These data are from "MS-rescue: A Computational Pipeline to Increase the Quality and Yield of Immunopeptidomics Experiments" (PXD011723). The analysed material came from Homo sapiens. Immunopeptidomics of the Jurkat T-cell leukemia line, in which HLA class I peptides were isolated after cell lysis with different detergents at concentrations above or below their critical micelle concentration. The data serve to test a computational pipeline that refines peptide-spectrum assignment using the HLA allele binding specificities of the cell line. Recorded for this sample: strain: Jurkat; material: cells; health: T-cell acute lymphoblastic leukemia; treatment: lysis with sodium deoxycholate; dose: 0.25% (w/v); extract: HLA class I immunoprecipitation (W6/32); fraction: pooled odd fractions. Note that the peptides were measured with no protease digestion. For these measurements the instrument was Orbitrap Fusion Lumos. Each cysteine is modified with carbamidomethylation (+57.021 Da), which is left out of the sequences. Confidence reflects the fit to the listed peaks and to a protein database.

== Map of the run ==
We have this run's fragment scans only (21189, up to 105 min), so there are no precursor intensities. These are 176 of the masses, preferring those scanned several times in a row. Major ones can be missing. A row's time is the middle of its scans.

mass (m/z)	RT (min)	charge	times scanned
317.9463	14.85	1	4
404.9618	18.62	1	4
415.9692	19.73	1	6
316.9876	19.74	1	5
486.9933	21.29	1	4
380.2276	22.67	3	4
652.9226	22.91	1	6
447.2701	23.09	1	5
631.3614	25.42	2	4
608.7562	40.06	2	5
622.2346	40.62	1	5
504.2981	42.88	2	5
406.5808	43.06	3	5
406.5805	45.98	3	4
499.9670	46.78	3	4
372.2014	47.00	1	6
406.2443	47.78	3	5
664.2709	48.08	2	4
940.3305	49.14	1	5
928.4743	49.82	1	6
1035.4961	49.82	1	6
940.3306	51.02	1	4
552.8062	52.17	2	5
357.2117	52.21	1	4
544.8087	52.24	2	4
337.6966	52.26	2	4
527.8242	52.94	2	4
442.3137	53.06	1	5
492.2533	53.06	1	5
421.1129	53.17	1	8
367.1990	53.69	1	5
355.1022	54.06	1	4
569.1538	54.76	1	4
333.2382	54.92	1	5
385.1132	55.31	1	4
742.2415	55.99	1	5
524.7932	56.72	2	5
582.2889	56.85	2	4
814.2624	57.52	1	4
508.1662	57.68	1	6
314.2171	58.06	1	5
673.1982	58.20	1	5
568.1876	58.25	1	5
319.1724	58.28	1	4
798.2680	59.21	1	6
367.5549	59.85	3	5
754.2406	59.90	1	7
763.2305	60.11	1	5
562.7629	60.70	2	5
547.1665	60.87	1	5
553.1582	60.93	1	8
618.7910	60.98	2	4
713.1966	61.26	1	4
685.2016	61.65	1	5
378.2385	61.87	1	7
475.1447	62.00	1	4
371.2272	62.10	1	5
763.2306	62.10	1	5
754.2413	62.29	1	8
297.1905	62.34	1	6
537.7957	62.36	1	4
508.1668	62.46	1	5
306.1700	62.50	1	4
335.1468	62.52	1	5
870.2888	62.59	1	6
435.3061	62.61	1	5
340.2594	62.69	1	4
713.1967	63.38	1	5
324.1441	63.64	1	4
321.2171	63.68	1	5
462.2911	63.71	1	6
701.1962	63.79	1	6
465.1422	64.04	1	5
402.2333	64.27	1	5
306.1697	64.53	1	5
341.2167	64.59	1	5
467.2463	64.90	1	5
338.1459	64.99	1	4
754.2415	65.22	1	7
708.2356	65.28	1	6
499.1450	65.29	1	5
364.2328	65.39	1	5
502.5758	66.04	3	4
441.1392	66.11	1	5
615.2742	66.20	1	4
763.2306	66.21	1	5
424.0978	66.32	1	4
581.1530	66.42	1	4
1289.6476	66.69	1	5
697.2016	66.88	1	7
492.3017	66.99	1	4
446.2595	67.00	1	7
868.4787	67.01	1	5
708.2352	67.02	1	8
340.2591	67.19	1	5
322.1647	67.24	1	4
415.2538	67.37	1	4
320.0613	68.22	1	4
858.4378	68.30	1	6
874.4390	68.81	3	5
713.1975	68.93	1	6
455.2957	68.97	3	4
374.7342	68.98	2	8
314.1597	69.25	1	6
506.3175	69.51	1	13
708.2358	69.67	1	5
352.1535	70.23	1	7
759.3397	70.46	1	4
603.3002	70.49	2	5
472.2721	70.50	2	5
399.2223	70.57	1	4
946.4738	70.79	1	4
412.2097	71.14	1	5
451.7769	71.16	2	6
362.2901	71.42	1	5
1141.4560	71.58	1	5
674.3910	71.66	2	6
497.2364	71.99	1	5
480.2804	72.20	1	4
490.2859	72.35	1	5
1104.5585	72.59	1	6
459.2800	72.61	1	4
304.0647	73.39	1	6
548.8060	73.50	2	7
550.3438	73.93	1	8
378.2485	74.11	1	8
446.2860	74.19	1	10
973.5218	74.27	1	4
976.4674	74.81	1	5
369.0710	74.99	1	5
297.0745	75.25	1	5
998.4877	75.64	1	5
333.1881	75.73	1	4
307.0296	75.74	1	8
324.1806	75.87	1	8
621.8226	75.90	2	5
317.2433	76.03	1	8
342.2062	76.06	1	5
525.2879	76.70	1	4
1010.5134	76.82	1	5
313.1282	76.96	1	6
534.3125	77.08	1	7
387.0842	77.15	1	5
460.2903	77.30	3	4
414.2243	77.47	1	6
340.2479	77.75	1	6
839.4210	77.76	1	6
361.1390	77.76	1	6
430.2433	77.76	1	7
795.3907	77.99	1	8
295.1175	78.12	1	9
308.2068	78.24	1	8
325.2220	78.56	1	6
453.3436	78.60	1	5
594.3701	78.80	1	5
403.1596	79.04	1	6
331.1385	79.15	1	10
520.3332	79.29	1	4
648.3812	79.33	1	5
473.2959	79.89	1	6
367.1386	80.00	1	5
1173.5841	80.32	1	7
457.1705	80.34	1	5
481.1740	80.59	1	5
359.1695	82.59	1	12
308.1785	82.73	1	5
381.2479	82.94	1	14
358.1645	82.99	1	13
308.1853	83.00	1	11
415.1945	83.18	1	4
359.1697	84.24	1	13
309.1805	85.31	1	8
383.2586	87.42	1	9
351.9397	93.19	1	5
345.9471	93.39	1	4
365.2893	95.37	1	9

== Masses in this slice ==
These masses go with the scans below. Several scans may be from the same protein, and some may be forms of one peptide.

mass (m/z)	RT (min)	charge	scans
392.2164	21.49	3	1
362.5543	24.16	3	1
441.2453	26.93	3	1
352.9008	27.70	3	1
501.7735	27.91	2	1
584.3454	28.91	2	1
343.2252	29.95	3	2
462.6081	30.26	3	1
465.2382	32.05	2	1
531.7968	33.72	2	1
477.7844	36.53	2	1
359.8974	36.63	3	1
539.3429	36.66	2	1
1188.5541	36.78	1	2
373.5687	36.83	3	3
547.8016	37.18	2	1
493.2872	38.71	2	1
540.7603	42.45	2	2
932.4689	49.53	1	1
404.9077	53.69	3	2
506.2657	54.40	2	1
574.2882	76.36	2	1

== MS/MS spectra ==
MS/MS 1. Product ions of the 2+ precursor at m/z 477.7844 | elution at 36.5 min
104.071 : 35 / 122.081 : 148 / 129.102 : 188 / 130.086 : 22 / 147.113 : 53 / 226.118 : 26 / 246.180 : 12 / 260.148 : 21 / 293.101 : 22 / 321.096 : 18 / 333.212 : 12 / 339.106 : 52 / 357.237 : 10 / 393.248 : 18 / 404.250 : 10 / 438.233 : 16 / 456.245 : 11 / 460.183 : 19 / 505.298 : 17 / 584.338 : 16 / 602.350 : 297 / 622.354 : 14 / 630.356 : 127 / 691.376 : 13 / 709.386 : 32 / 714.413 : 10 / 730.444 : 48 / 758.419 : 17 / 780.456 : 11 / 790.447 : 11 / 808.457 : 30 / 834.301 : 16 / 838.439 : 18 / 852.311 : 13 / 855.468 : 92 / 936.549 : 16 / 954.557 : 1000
What each peak is: y_1 +K (147.113), y_2 +V (246.180), y_3 +S (333.212), y_4 +A (404.250), y_5 +T (505.298), y_6 +P (602.350), y_7 +K (730.444), b_6 (622.354), b_7 +S (709.386), b_8 +V (808.457), y_1-H2O (129.102), y_1-NH3 (130.086), y_6-H2O (584.338), b_7-H2O (691.376), b_8-H2O (790.447), a_8 (780.456), p (954.557), int(PTASV) (456.245)
Candidate: [-17.0265]-QLKPTASVK
How sure: secure
Close rivals: none found
Source protein: G2/mitotic-specific cyclin-B2 (CCNB2, O95067)

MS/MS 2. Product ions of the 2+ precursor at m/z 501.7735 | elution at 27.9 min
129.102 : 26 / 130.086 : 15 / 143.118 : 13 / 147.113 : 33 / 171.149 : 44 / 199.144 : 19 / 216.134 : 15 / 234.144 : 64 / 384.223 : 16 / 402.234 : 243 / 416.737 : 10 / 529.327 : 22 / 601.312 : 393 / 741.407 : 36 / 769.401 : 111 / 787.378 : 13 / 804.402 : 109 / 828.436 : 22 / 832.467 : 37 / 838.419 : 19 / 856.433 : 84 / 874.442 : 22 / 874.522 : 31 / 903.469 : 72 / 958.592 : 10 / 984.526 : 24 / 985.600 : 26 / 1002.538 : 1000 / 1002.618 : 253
What each peak is: y_1 +K (147.113), y_2 +S (234.144), y_4 +PA (402.234), y_7 +MRD (804.402), y_8 +V (903.469), b_2 +VV (199.144), b_5 +MRD (601.312), b_7 +PA (769.401), b_8 +S (856.433), y_1-H2O (129.102), y_1-NH3 (130.086), y_2-H2O (216.134), y_4-H2O (384.223), y_7-NH3 (787.378), b_8-H2O (838.419), a_2 (171.149), a_7 (741.407), a_8 (828.436), p (1002.538)
Candidate: VVMRDPASK
How sure: secure
Close rivals: none found
Source protein: Heterogeneous nuclear ribonucleoproteins A2/B1 (HNRNPA2B1, P22626)

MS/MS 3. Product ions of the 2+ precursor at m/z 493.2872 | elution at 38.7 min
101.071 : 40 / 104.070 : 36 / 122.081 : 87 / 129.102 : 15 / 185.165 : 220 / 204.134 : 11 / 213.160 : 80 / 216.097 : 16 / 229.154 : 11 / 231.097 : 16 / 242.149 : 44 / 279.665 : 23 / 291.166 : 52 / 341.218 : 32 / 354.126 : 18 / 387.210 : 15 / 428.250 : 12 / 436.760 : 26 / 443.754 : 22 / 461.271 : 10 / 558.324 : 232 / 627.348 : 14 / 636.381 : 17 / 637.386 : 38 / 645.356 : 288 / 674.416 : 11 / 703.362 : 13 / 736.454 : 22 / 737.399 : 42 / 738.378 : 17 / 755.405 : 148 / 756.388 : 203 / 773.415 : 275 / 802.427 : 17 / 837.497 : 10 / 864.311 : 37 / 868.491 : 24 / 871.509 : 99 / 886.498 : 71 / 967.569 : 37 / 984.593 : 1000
What each peak is: y_2 +GK (204.134), y_3 +S (291.166), y_5 +GL (461.271), y_6 +P (558.324), y_6^2 (279.665), y_7 +S (645.356), y_8 +Q (773.415), y_8^2 (387.210), y_9 +L (886.498), y_9^2 (443.754), b_2 +VL (213.160), b_3 +Q (341.218), b_4 +S (428.250), y_1-H2O (129.102), y_7-H2O (627.348), y_8-H2O (755.405), y_8-NH3 (756.388), y_9-H2O (868.491), a_2 (185.165), int(QS) (216.097), int(LQ) (242.149), Q immonium (101.071)
Candidate: VLQSPGLSGK
How sure: secure
Close rivals: none found
Source protein: Protein flightless-1 homolog (FLII, Q13045)

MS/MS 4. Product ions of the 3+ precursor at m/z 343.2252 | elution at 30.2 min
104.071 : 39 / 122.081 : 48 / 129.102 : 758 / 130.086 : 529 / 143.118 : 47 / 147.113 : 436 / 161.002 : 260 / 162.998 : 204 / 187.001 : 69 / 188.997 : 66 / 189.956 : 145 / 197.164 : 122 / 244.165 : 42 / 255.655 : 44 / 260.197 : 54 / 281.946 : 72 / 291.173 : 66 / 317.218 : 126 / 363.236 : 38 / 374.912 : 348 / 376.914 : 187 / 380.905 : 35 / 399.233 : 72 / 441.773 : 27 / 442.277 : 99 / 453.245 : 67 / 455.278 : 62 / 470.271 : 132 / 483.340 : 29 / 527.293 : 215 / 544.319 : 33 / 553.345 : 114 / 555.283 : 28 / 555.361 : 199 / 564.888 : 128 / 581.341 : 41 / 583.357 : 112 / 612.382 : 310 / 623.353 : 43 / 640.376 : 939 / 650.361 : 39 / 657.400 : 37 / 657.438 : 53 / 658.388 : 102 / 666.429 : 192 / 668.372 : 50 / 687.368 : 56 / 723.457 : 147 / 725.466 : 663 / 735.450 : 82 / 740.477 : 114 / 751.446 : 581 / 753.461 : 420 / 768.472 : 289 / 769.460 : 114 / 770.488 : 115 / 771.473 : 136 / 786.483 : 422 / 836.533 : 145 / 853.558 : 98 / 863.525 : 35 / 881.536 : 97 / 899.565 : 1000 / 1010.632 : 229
What each peak is: y_1 +K (147.113), y_2 +L (260.197), y_3 +G (317.218), y_6 +RAI (657.438), y_7 +E (786.483), y_8 +I (899.565), b_7 (768.472), y_1-H2O (129.102), y_1-NH3 (130.086), y_7-NH3 (769.460), y_8-NH3^2 (441.773), b_4-NH3^2 (255.655), b_5-NH3 (581.341), b_5-NH3^2 (291.173), b_7-NH3 (751.446), a_7 (740.477), int(IER) (399.233), int(IERA) (470.271)
Candidate: KIERAIGLK
How sure: secure
Close rivals: none found
Source protein: Endothelial differentiation-related factor 1 (EDF1, O60869)

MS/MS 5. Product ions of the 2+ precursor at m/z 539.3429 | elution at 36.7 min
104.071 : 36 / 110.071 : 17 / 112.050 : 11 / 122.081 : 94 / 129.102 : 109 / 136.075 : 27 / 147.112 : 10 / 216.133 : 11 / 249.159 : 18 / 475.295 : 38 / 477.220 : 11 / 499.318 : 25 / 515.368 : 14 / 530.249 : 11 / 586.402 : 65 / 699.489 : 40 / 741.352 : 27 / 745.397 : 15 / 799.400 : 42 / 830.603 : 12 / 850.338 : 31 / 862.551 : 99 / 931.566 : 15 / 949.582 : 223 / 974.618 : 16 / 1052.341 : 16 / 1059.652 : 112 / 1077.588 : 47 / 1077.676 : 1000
What each peak is: y_1 +K (147.112), y_4 +VRL (515.368), y_5 +A (586.402), y_6 +L (699.489), y_7 +Y (862.551), y_8 +S (949.582), y_8^2 (475.295), b_2 +KS (216.133), b_8 (931.566), y_1-H2O (129.102), p (1077.676), Y immonium (136.075)
Candidate: KSYLAVRLK
How sure: secure
Close rivals: none found
Source protein: U3 small nucleolar RNA-associated protein NOL7 (NOL7, Q9UMY1)

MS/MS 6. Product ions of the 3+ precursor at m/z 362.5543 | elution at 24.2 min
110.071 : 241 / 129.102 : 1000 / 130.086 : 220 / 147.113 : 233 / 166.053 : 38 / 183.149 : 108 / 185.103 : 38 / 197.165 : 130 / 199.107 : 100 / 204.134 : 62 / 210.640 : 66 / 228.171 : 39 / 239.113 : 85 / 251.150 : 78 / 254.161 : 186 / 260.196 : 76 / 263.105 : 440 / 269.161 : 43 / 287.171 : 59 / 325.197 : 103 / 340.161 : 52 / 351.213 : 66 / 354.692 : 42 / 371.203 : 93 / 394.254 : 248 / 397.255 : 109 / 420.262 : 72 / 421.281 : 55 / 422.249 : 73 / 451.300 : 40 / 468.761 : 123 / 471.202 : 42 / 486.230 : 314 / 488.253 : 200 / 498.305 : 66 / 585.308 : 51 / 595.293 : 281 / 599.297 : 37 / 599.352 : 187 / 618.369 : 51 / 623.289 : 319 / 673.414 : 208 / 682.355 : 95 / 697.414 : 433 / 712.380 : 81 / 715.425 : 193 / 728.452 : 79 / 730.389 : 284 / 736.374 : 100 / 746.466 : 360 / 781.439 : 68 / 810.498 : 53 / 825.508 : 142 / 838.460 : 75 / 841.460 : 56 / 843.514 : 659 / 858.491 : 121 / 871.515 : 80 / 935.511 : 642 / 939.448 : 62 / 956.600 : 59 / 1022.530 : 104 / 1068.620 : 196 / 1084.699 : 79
What each peak is: y_1 +K (147.113), y_2 +L (260.196), y_3 +H (397.255), y_4 +T (498.305), y_5 +T (599.352), y_6 +M (730.389), y_7 +K (858.491), b_2 +KV (228.171), y_1-H2O (129.102), y_1-NH3 (130.086), y_6-H2O (712.380), y_7-NH3 (841.460), H immonium (110.071)
Candidate: KVKMTTHLK
How sure: secure
Close rivals: none found
Source protein: Small ubiquitin-related modifier 1 (SUMO1, P63165)
Apparently also in the isolation window: RVDDHLM[+15.9949]GK/3 at m/z 362.85, with y_2 (204.134), b_3 (371.203), b_4 (486.230), b_5 (623.289), b_6 (736.374)

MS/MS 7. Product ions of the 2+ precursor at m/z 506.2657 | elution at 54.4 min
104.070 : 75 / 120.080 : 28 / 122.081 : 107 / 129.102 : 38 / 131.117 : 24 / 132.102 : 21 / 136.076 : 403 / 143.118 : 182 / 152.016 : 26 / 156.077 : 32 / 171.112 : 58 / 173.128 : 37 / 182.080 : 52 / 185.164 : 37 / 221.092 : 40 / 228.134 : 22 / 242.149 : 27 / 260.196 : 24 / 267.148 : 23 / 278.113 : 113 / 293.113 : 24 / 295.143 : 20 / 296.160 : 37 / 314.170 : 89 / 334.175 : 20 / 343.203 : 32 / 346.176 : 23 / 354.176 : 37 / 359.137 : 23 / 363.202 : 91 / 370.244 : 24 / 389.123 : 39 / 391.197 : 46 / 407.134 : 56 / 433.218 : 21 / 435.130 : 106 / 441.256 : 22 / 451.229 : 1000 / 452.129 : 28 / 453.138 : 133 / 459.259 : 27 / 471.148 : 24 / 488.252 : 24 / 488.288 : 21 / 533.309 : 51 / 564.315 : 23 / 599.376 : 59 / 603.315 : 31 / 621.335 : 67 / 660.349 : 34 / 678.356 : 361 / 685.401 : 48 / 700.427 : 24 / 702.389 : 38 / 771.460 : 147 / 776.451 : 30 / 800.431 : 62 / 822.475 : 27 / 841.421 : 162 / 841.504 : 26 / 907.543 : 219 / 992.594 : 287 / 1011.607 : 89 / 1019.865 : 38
What each peak is: y_1 +H (156.077), y_3 +PT (354.176), y_4 +P (451.229), y_5 +L (564.315), y_6 +G (621.335), y_7 +G (678.356), y_8 +Y (841.421), b_2 +GL (171.112), b_3 +Y (334.175), b_4 +G (391.197), y_4-H2O (433.218), y_7-H2O (660.349), a_2 (143.118), a_4 (363.202), int(YG) (221.092), int(GGL) (228.134), int(YGG) (278.113), int(PPT) (296.160), Y immonium (136.076)
Candidate: GLYGGLPPTH
How sure: secure
Close rivals: none found
Source protein: Nuclear inhibitor of protein phosphatase 1 (PPP1R8, Q12972)

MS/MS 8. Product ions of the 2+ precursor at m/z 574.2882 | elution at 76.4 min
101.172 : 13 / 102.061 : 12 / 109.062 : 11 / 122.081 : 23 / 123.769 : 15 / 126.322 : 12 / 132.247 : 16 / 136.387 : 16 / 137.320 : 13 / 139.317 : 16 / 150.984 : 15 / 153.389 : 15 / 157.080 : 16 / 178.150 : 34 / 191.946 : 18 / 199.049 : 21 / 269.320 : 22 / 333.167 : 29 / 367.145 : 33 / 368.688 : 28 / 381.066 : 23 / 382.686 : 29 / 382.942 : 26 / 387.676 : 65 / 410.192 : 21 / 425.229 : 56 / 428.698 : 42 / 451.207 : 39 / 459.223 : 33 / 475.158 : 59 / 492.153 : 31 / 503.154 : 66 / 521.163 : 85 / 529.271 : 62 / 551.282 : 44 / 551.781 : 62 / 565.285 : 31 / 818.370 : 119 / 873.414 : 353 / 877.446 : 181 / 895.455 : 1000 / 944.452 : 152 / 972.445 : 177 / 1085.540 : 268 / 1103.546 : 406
What each peak is: none
Candidate: not identified

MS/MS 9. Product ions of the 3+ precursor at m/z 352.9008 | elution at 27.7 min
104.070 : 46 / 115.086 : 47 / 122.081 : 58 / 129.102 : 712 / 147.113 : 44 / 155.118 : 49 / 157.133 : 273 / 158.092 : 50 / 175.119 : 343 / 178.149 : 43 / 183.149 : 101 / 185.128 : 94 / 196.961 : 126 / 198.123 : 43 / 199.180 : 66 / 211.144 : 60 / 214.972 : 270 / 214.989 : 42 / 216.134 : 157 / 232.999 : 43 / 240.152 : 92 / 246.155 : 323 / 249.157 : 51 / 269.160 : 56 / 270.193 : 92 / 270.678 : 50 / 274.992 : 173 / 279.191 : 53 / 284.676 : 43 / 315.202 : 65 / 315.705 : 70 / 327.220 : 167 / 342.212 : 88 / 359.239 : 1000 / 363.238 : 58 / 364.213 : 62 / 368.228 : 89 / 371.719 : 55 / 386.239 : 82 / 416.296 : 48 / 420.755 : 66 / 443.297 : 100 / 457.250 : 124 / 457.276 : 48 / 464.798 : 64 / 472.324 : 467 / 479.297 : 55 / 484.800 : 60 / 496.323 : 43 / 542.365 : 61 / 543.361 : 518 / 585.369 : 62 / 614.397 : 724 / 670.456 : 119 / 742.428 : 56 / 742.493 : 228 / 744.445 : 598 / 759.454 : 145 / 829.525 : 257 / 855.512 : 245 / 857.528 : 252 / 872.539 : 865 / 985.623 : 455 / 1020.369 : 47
What each peak is: y_1 +R (175.119), y_2 +A (246.155), y_3 +L (359.239), y_4 +I (472.324), y_5 +A (543.361), y_6 +A (614.397), y_7 +K (742.493), y_8 +S (829.525), y_9^2 +V (464.798), b_3 +KVS (315.202), b_4 +K (443.297), b_6 +AA (585.369), y_1-NH3 (158.092), y_3-NH3 (342.212), y_7-NH3^2 (363.238), b_2-NH3 (211.144), b_5-H2O (496.323), b_5-NH3^2 (249.157), b_6-NH3^2 (284.676), int(AI-CO) (157.133), int(AI) (185.128), int(SK-H2O) (198.123), int(SK) (216.134), int(VSKA) (386.239)
Candidate: KVSKAAILAR
How sure: secure
Close rivals: none found
Source protein: Stearoyl-CoA desaturase (SCD, O00767)

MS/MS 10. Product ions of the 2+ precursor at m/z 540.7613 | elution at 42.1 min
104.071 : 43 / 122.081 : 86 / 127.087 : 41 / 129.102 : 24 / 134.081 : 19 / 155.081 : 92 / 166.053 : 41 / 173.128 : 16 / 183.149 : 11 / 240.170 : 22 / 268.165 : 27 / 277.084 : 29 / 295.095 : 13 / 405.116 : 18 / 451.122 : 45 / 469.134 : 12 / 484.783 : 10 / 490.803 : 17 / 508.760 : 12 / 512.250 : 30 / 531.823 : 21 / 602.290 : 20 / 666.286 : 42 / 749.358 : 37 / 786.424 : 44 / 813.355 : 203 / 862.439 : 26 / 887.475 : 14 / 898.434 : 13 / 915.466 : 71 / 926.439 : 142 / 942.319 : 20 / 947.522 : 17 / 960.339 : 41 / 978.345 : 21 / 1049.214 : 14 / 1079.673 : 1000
What each peak is: y_1 +M[+15.9949] (166.053), y_2 +E (295.095), y_5 +RTN (666.286), y_6 +F (813.355), y_7 +I (926.439), y_8^2 +P (512.250), b_2 +GP (155.081), b_3 +I (268.165), b_7 (786.424), b_8 +E (915.466), y_2-H2O (277.084), y_5-CH4SO (602.290), y_6-CH4SO (749.358), y_7-CH4SO (862.439), b_8-NH3 (898.434), a_2 (127.087), a_3 (240.170), a_8 (887.475), p-CH4SO^2 (508.760)
Candidate: GPIFRTNEM[+15.9949]
How sure: secure
Close rivals: none found
Source protein: Brefeldin A-inhibited guanine nucleotide-exchange protein 1 (ARFGEF1, Q9Y6D6)

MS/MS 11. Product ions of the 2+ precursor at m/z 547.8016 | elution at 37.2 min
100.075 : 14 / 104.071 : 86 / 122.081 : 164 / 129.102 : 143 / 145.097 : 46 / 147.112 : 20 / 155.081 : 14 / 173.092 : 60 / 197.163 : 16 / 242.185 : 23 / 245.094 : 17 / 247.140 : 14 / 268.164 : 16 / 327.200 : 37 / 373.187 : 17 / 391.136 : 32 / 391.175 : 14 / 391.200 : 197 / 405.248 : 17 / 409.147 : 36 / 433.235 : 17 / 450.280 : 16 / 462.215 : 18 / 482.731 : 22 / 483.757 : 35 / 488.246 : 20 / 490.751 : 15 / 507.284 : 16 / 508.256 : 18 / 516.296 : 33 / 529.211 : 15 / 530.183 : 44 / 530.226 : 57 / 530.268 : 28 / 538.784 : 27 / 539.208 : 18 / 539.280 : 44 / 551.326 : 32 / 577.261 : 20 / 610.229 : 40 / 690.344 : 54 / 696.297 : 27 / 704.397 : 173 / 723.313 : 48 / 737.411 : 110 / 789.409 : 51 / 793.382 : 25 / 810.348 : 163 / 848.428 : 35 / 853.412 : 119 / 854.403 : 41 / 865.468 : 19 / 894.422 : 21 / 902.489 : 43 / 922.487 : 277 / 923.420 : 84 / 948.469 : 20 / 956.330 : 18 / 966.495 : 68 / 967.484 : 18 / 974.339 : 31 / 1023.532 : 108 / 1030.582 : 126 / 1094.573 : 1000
What each peak is: y_1 +K (147.112), y_3 +PM[+15.9949] (391.200), y_5 +AD (577.261), y_6 +L (690.344), y_7 +Y (853.412), y_8 +L (966.495), b_2 +KL (242.185), b_3 +Y (405.248), b_6 +LAD (704.397), y_1-H2O (129.102), y_3-CH4SO (327.200), y_3-H2O (373.187), y_7-CH4SO (789.409), y_8-CH4SO (902.489), p-H2O^2 (538.784), p-NH3^2 (539.280)
Candidate: KLYLADPM[+15.9949]K
How sure: secure
Close rivals: none found
Source protein: Signal recognition particle 9 kDa protein (SRP9, P49458)
Apparently also in the isolation window: ATGQWTRFK/2 at m/z 547.79, with b_2 (173.092), y_3 (450.280), y_4 (551.326), y_5 (737.411), y_6 (865.468), y_7 (922.487), b_8 (948.469), y_8 (1023.532)

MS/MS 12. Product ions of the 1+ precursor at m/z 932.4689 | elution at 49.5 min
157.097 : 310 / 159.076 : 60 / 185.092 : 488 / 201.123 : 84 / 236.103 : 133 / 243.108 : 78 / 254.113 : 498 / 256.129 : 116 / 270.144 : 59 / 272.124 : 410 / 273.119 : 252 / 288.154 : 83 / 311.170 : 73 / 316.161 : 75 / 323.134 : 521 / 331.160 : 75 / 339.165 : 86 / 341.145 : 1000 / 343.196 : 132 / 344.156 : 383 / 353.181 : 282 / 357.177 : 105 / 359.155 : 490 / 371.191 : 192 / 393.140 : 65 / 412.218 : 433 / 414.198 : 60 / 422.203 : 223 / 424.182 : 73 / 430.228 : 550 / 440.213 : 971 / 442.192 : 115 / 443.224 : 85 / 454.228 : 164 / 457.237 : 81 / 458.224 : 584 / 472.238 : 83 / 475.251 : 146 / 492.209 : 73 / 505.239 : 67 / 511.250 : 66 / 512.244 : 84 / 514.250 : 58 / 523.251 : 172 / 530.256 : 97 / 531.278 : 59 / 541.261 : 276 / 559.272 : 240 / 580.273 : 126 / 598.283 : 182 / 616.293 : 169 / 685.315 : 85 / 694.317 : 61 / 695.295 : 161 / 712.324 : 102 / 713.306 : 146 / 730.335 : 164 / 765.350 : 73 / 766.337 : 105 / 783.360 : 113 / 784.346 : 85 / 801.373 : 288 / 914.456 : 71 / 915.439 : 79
What each peak is: y_5 (475.251), b_2 +SP (185.092), b_3 +S (272.124), b_4 +S (359.155), b_5 +V (458.224), b_6 +T (559.272), b_7 +G (616.293), b_8 +N (730.335), b_9 +A (801.373), y_5-H2O (457.237), b_5-H2O (440.213), b_6-H2O (541.261), b_7-H2O (598.283), b_8-H2O (712.324), b_8-NH3 (713.306), b_9-H2O (783.360), b_9-NH3 (784.346), a_2 (157.097), a_4 (331.160), a_5 (430.228), a_6 (531.278), p-H2O (914.456), p-NH3 (915.439), int(TG) (159.076), int(VT) (201.123), int(GNA) (243.108), int(SVT-H2O) (270.144), int(TGN) (273.119), int(SVT) (288.154), int(TGNA) (344.156), int(PSSV) (371.191), int(PSSVT) (472.238)
Candidate: SPSSVTGNAL
How sure: secure
Close rivals: none found
Source protein: Telomeric repeat-binding factor 2-interacting protein 1 (TERF2IP, Q9NYB0)

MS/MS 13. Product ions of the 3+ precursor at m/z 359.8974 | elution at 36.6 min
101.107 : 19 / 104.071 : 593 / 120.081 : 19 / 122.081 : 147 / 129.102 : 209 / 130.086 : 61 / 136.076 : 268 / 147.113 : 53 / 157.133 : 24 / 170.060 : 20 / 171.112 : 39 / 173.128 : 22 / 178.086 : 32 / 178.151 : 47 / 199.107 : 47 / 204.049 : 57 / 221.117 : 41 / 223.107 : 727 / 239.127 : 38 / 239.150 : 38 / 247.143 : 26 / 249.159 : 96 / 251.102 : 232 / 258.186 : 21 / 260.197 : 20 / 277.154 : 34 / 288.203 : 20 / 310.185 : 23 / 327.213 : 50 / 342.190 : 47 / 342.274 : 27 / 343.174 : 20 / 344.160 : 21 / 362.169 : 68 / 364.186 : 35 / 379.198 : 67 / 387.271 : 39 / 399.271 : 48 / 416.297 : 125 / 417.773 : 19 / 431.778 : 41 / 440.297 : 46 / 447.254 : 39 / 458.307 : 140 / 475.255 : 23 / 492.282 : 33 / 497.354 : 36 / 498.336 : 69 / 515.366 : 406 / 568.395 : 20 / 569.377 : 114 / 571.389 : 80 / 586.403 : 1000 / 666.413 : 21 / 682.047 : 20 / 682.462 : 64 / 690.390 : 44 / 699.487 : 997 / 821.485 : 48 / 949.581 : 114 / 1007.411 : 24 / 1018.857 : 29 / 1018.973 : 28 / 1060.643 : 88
The same neutral mass as scan 5, in a different charge state and at about the same time. Recurring here: that scan's y_1, y_4, y_5, y_6 and y_8.
What each peak is: y_1 +K (147.113), y_2 +L (260.197), y_3 +R (416.297), y_4 +V (515.366), y_4^2 (258.186), y_5 +A (586.403), y_6 +L (699.487), y_7^2 +Y (431.778), y_8 +S (949.581), b_3 +KSY (379.198), b_4 +L (492.282), y_1-H2O (129.102), y_1-NH3 (130.086), y_3-NH3 (399.271), y_4-H2O (497.354), y_4-NH3 (498.336), y_5-NH3 (569.377), y_6-NH3 (682.462), b_2-NH3 (199.107), b_3-NH3 (362.169), b_4-NH3 (475.255), a_1 (101.107), int(AV) (171.112), int(SY-CO) (223.107), int(YL-CO) (249.159), int(SY) (251.102), int(YL) (277.154), int(AVR) (327.213), int(SYL) (364.186), int(LAVR) (440.297), Y immonium (136.076)
Candidate: KSYLAVRLK
How sure: secure
Close rivals: none found
Source protein: U3 small nucleolar RNA-associated protein NOL7 (NOL7, Q9UMY1)

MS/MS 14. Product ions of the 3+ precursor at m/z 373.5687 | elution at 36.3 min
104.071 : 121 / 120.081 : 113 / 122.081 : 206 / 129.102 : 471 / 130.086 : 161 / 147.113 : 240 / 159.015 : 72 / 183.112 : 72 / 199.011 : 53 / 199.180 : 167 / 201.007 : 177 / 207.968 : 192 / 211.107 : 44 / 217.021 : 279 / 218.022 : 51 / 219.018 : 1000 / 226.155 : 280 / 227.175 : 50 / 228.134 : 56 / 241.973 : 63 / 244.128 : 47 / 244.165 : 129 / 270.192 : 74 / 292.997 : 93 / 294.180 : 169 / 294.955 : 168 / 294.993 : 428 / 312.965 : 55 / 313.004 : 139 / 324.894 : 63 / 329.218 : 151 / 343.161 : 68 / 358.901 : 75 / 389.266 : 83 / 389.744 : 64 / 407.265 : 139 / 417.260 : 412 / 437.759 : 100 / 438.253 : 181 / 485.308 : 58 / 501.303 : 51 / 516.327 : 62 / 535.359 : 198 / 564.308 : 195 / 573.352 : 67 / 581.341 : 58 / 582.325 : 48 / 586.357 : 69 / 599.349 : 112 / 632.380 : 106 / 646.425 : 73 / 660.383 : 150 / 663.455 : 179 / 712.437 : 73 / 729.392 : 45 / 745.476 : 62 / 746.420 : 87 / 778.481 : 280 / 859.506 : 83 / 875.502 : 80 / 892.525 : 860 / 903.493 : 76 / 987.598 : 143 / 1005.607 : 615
What each peak is: y_1 +K (147.113), y_2 +F (294.180), y_3 +L (407.265), y_4 +K (535.359), y_5 +K (663.455), y_6 +D (778.481), y_6^2 (389.744), y_7 +N (892.525), y_8 +L (1005.607), b_2 +IL (227.175), b_6 (712.437), y_1-H2O (129.102), y_1-NH3 (130.086), y_5-NH3 (646.425), y_7-NH3 (875.502), y_7-H2O^2 (437.759), y_7-NH3^2 (438.253), y_8-H2O (987.598), a_2 (199.180), int(LND) (343.161), int(DKKL) (485.308), F immonium (120.081)
Candidate: ILNDKKLFK
How sure: secure
Close rivals: none found
Source protein: Probable ATP-dependent RNA helicase DDX59 (DDX59, Q5T1V6)

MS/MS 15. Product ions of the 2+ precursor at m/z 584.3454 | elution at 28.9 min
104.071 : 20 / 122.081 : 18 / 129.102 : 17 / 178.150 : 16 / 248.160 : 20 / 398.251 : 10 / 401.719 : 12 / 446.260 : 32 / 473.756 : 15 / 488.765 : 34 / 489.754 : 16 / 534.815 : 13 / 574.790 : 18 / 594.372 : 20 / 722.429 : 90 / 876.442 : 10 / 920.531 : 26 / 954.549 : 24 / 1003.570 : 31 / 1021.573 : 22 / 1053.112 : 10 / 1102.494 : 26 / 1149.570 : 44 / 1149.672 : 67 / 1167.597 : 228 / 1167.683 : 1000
What each peak is: y_2 +TK (248.160), y_4 +PT (446.260), b_3 +RLQ (398.251), b_5 +PV (594.372), b_6 +Q (722.429), b_8 +PT (920.531), b_9 +T (1021.573), y_1-H2O (129.102), b_9-H2O (1003.570), p (1167.683)
Candidate: RLQPVQPTTK
How sure: probable
Close rivals: none found
Source protein: Zinc finger SWIM domain-containing protein 3 (ZSWIM3, Q96MP5)

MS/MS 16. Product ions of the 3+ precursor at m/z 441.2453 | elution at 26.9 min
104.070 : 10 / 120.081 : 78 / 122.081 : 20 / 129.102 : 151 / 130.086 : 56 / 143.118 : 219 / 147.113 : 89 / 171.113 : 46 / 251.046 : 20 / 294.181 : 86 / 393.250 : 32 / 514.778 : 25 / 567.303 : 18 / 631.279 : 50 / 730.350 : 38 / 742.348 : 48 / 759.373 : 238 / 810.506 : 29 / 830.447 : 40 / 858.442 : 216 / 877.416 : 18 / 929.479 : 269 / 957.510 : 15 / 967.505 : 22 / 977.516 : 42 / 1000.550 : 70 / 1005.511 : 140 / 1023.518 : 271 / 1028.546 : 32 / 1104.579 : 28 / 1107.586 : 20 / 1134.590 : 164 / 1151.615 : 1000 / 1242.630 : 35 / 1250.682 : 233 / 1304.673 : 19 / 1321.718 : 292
What each peak is: y_1 +K (147.113), y_2 +F (294.181), y_3 +V (393.250), y_9 (1023.518), y_10 +K (1151.615), y_11 +V (1250.682), b_2 +AV (171.113), b_9 (929.479), b_10 +V (1028.546), b_10^2 (514.778), y_1-H2O (129.102), y_1-NH3 (130.086), y_9-H2O (1005.511), y_10-NH3 (1134.590), y_10-H2O^2 (567.303), a_2 (143.118), a_10 (1000.550), p (1321.718), F immonium (120.081)
Candidate: AVKGRSTNDVFK
How sure: secure
Close rivals: none found
Source protein: Testis-expressed protein 30 (TEX30, Q5JUR7)

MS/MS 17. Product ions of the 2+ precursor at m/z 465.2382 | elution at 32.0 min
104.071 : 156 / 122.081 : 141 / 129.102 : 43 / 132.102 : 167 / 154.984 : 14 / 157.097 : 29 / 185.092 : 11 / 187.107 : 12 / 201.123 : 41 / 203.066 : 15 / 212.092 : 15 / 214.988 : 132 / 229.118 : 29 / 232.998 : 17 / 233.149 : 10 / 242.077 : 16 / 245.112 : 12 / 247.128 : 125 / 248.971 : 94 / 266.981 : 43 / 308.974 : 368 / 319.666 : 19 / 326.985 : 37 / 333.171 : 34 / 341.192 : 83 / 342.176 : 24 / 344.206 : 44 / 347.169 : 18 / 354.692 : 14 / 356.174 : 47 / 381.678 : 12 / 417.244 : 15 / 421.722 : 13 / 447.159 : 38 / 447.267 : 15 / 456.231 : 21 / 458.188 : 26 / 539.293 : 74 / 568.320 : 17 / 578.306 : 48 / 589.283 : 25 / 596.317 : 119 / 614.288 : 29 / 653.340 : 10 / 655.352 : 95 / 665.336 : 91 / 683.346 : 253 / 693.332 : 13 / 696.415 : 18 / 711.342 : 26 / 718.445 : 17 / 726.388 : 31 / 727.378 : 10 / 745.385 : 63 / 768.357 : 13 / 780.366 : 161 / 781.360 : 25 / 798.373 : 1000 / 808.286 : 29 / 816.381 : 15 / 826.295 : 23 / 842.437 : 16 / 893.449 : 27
What each peak is: y_1 +L (132.102), y_2 +D (247.128), y_6 (589.283), y_7 +R (745.385), y_8 +P (842.437), y_8^2 (421.722), b_2 +SP (185.092), b_3 +R (341.192), b_5 +PT (539.293), b_6 +G (596.317), b_7 +S (683.346), b_7^2 (342.176), b_8 +D (798.373), y_2-H2O (229.118), y_7-H2O (727.378), b_6-H2O (578.306), b_7-H2O (665.336), b_7-H2O^2 (333.171), b_8-H2O (780.366), a_2 (157.097), a_6 (568.320), a_7 (655.352), p-H2O^2 (456.231), int(SD) (203.066), int(PTGSD) (458.188)
Candidate: SPRPTGSDL
How sure: secure
Close rivals: none found
Source protein: Serine/threonine-protein kinase 11-interacting protein (STK11IP, Q8N1F8)

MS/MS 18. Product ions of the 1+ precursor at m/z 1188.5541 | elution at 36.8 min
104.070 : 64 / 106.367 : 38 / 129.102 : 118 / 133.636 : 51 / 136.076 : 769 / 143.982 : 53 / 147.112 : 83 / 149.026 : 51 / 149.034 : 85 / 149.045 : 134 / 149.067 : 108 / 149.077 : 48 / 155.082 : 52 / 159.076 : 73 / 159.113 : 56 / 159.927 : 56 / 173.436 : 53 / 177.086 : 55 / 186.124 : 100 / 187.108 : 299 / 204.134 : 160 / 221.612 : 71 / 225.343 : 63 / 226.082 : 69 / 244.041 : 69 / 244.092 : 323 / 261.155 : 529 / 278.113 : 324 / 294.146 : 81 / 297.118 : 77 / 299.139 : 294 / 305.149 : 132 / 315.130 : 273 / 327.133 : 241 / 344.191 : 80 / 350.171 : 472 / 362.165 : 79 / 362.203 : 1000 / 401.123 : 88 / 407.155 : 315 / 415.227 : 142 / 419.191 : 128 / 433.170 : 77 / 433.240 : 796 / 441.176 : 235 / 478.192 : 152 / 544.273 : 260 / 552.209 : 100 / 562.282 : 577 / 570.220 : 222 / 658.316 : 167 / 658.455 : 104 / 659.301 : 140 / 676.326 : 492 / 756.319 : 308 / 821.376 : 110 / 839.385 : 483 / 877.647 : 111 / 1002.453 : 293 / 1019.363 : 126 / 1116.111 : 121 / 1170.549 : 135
What each peak is: y_1 +K (147.112), y_2 +G (204.134), y_3 +G (261.155), y_4 +T (362.203), y_5 +A (433.240), y_6 +E (562.282), y_7 +N (676.326), y_8 +Y (839.385), y_9 +Y (1002.453), b_2 +SV (187.108), b_3 +Y (350.171), b_6 +YNE (756.319), y_1-H2O (129.102), y_2-H2O (186.124), y_4-H2O (344.191), y_5-H2O (415.227), y_6-H2O (544.273), y_7-H2O (658.316), y_7-NH3 (659.301), y_8-H2O (821.376), a_2 (159.113), p-H2O (1170.549), int(TG) (159.076), int(NE-H2O) (226.082), int(NE) (244.092), int(YN) (278.113), int(NEA-H2O) (297.118), int(YY-CO) (299.139), int(NEA) (315.130), int(YY) (327.133), int(YNE) (407.155), int(YYN) (441.176), int(YNEA) (478.192), int(YYNE) (570.220), Y immonium (136.076)
Candidate: SVYYNEATGGK
How sure: secure
Close rivals: none found
Source protein: Tubulin beta chain (TUBB, P07437)

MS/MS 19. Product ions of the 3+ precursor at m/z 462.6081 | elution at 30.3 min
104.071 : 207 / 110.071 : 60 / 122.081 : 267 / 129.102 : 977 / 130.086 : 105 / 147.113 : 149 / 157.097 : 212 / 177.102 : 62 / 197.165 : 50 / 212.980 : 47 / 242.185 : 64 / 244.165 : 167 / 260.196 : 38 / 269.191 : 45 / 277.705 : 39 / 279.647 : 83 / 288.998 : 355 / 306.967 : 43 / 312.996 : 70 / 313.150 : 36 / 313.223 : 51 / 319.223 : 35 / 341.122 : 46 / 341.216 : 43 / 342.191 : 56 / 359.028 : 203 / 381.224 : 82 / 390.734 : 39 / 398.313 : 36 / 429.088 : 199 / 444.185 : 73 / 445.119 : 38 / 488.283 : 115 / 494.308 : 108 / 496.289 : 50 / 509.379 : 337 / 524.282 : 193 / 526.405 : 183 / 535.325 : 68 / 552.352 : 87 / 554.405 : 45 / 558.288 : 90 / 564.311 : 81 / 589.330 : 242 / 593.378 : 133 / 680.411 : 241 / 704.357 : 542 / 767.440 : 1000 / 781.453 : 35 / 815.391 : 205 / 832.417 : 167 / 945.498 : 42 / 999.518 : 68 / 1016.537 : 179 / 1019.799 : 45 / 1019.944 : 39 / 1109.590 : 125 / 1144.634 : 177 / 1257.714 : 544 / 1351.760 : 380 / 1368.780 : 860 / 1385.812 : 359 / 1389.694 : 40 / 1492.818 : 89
What each peak is: y_1 +K (147.113), y_2 +L (260.196), y_4 +NN (488.283), y_5 +T (589.330), y_6 +D (704.357), y_7 +Q (832.417), y_8 +I (945.498), y_9 +A (1016.537), y_10 +K (1144.634), y_11 +L (1257.714), b_2 +KL (242.185), b_5 +KAI (554.405), b_5^2 (277.705), y_1-H2O (129.102), y_1-NH3 (130.086), y_7-NH3 (815.391), y_9-NH3 (999.518), y_10-NH3^2 (564.311), b_5-NH3^2 (269.191), b_7-NH3^2 (390.734), b_10-NH3 (1109.590), a_5 (526.405), p (1385.812), int(LKA) (313.223)
Candidate: KLKAIQDTNNLK
How sure: secure
Close rivals: none found
Source protein: Protein Njmu-R1 (C17orf75, Q9HAS0)
Apparently also in the isolation window: GVSSVIHPK/2 at m/z 462.27, with b_2 (157.097), y_2 (244.165), y_3 (381.224), y_4 (494.308), y_5 (593.378), y_6 (680.411), y_7 (767.440)

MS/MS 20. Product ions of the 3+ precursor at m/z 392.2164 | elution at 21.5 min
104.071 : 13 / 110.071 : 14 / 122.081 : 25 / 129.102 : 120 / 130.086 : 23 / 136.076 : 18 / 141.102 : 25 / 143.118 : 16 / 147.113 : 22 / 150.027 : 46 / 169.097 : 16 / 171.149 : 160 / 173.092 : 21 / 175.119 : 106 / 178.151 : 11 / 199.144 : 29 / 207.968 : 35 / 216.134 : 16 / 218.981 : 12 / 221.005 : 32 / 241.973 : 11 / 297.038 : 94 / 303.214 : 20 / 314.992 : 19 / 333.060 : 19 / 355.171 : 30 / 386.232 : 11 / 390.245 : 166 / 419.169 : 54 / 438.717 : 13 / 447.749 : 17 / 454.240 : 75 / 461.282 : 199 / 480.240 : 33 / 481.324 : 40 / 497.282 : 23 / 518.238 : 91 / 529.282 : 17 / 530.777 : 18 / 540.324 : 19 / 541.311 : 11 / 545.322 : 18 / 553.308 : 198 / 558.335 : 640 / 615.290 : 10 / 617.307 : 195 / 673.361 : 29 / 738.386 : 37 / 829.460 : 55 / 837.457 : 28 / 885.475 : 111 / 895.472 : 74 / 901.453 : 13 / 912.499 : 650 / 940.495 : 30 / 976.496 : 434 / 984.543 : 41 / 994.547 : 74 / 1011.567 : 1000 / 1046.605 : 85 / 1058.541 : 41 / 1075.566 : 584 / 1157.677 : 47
Compared with scan 2, the neutral mass is about 172.09 Da heavier. Recurring here: that scan's b_2. Shifted by that mass: scan 2's y_7 to 976.496 (y_8 here), y_8 to 1075.566 (y_9 here).
What each peak is: y_1 +R (175.119), y_2 +K (303.214), y_3 +S (390.245), y_4 +A (461.282), y_5 +P (558.335), y_6 +D (673.361), y_7 +R (829.460), y_8 +M[+15.9949] (976.496), y_9 +V (1075.566), b_2 +VV (199.144), b_5 +M[+15.9949]RD (617.307), y_5-H2O (540.324), y_5-NH3 (541.311), y_8-CH4SO (912.499), y_8-NH3^2 (480.240), y_9-CH4SO (1011.567), y_9-NH3 (1058.541), y_9-H2O^2 (529.282), b_5-CH4SO (553.308), a_2 (171.149), int(PA-CO) (141.102), int(PA) (169.097), int(SK) (216.134), int(M[+15.9949]RD) (419.169), int(VM[+15.9949]RD) (518.238)
Candidate: VVM[+15.9949]RDPASKR
How sure: secure
Close rivals: none found
Source protein: Heterogeneous nuclear ribonucleoproteins A2/B1 (HNRNPA2B1, P22626)

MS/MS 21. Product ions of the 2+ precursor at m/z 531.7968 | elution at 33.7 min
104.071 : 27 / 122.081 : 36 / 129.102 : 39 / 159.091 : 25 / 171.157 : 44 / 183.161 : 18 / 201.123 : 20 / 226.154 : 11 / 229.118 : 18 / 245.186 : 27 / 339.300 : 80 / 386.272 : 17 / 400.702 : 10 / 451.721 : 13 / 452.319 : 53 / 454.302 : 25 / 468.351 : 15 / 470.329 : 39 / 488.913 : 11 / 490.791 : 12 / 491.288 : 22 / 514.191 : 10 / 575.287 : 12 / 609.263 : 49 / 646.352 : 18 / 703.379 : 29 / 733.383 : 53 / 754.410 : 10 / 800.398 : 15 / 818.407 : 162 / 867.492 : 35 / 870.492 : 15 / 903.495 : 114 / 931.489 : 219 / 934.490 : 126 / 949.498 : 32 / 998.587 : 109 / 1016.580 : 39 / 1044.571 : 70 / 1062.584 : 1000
What each peak is: y_2 +LL (245.186), y_8 (934.490), b_2 +KP (226.154), b_5 +M[+15.9949]TT (575.287), b_6 +K (703.379), b_7 +D (818.407), b_8 +L (931.489), y_8-CH4SO (870.492), b_7-CH4SO (754.410), b_7-H2O (800.398), b_7-H2O^2 (400.702), b_8-CH4SO (867.492), a_8 (903.495), p (1062.584)
Candidate: KPM[+15.9949]TTKDLL
How sure: secure
Close rivals: none found
Source protein: General transcription factor IIF subunit 1 (GTF2F1, P35269)

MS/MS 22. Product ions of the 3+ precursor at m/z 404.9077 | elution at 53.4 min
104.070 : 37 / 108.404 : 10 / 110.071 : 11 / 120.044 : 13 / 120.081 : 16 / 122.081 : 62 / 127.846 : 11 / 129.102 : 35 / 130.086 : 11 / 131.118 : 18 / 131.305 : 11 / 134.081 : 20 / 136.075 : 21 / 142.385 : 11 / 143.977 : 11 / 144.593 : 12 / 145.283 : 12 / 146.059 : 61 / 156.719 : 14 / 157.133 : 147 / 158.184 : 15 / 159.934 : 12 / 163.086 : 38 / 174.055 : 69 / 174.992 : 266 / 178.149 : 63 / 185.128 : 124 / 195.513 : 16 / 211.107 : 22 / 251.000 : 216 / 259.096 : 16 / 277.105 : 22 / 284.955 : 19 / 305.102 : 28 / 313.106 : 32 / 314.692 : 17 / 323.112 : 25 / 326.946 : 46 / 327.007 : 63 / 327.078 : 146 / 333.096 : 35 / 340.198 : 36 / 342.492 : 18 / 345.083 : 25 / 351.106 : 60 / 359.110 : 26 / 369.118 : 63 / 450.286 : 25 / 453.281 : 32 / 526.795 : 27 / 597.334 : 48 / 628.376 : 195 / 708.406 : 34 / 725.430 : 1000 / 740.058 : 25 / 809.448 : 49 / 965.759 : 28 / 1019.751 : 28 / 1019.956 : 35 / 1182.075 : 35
What each peak is: none
Candidate: none found

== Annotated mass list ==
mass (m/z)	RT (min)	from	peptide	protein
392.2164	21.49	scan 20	VVM[+15.9949]RDPASKR	HNRNPA2B1
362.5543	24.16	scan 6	KVKMTTHLK	SUMO1
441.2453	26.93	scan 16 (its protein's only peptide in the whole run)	AVKGRSTNDVFK	TEX30 (rests on one peptide)
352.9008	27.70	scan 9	KVSKAAILAR	SCD
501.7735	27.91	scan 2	VVMRDPASK	HNRNPA2B1
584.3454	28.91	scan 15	RLQPVQPTTK	ZSWIM3
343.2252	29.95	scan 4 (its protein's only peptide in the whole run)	KIERAIGLK	EDF1 (rests on one peptide)
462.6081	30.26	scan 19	KLKAIQDTNNLK	C17orf75
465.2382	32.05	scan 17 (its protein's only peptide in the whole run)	SPRPTGSDL	STK11IP (rests on one peptide)
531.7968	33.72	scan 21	KPM[+15.9949]TTKDLL	GTF2F1
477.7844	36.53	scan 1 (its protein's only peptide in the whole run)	[-17.0265]-QLKPTASVK	CCNB2 (rests on one peptide)
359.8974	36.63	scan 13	KSYLAVRLK	NOL7
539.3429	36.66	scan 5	KSYLAVRLK	NOL7
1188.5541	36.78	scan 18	SVYYNEATGGK	TUBB
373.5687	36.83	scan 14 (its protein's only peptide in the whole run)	ILNDKKLFK	DDX59 (rests on one peptide)
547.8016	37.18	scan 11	KLYLADPM[+15.9949]K	SRP9
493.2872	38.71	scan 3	VLQSPGLSGK	FLII
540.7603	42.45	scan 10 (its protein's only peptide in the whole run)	GPIFRTNEM[+15.9949]	ARFGEF1 (rests on one peptide)
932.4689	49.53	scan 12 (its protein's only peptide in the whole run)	SPSSVTGNAL	TERF2IP (rests on one peptide)
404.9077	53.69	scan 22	unknown	-
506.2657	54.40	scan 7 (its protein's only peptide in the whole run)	GLYGGLPPTH	PPP1R8 (rests on one peptide)
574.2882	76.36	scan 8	unknown	-

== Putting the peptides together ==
- Scans 2 and 20: 2 peptides of Heterogeneous nuclear ribonucleoproteins A2/B1 (HNRNPA2B1, P22626). These scans cover residues 51-60 of its 353 residues.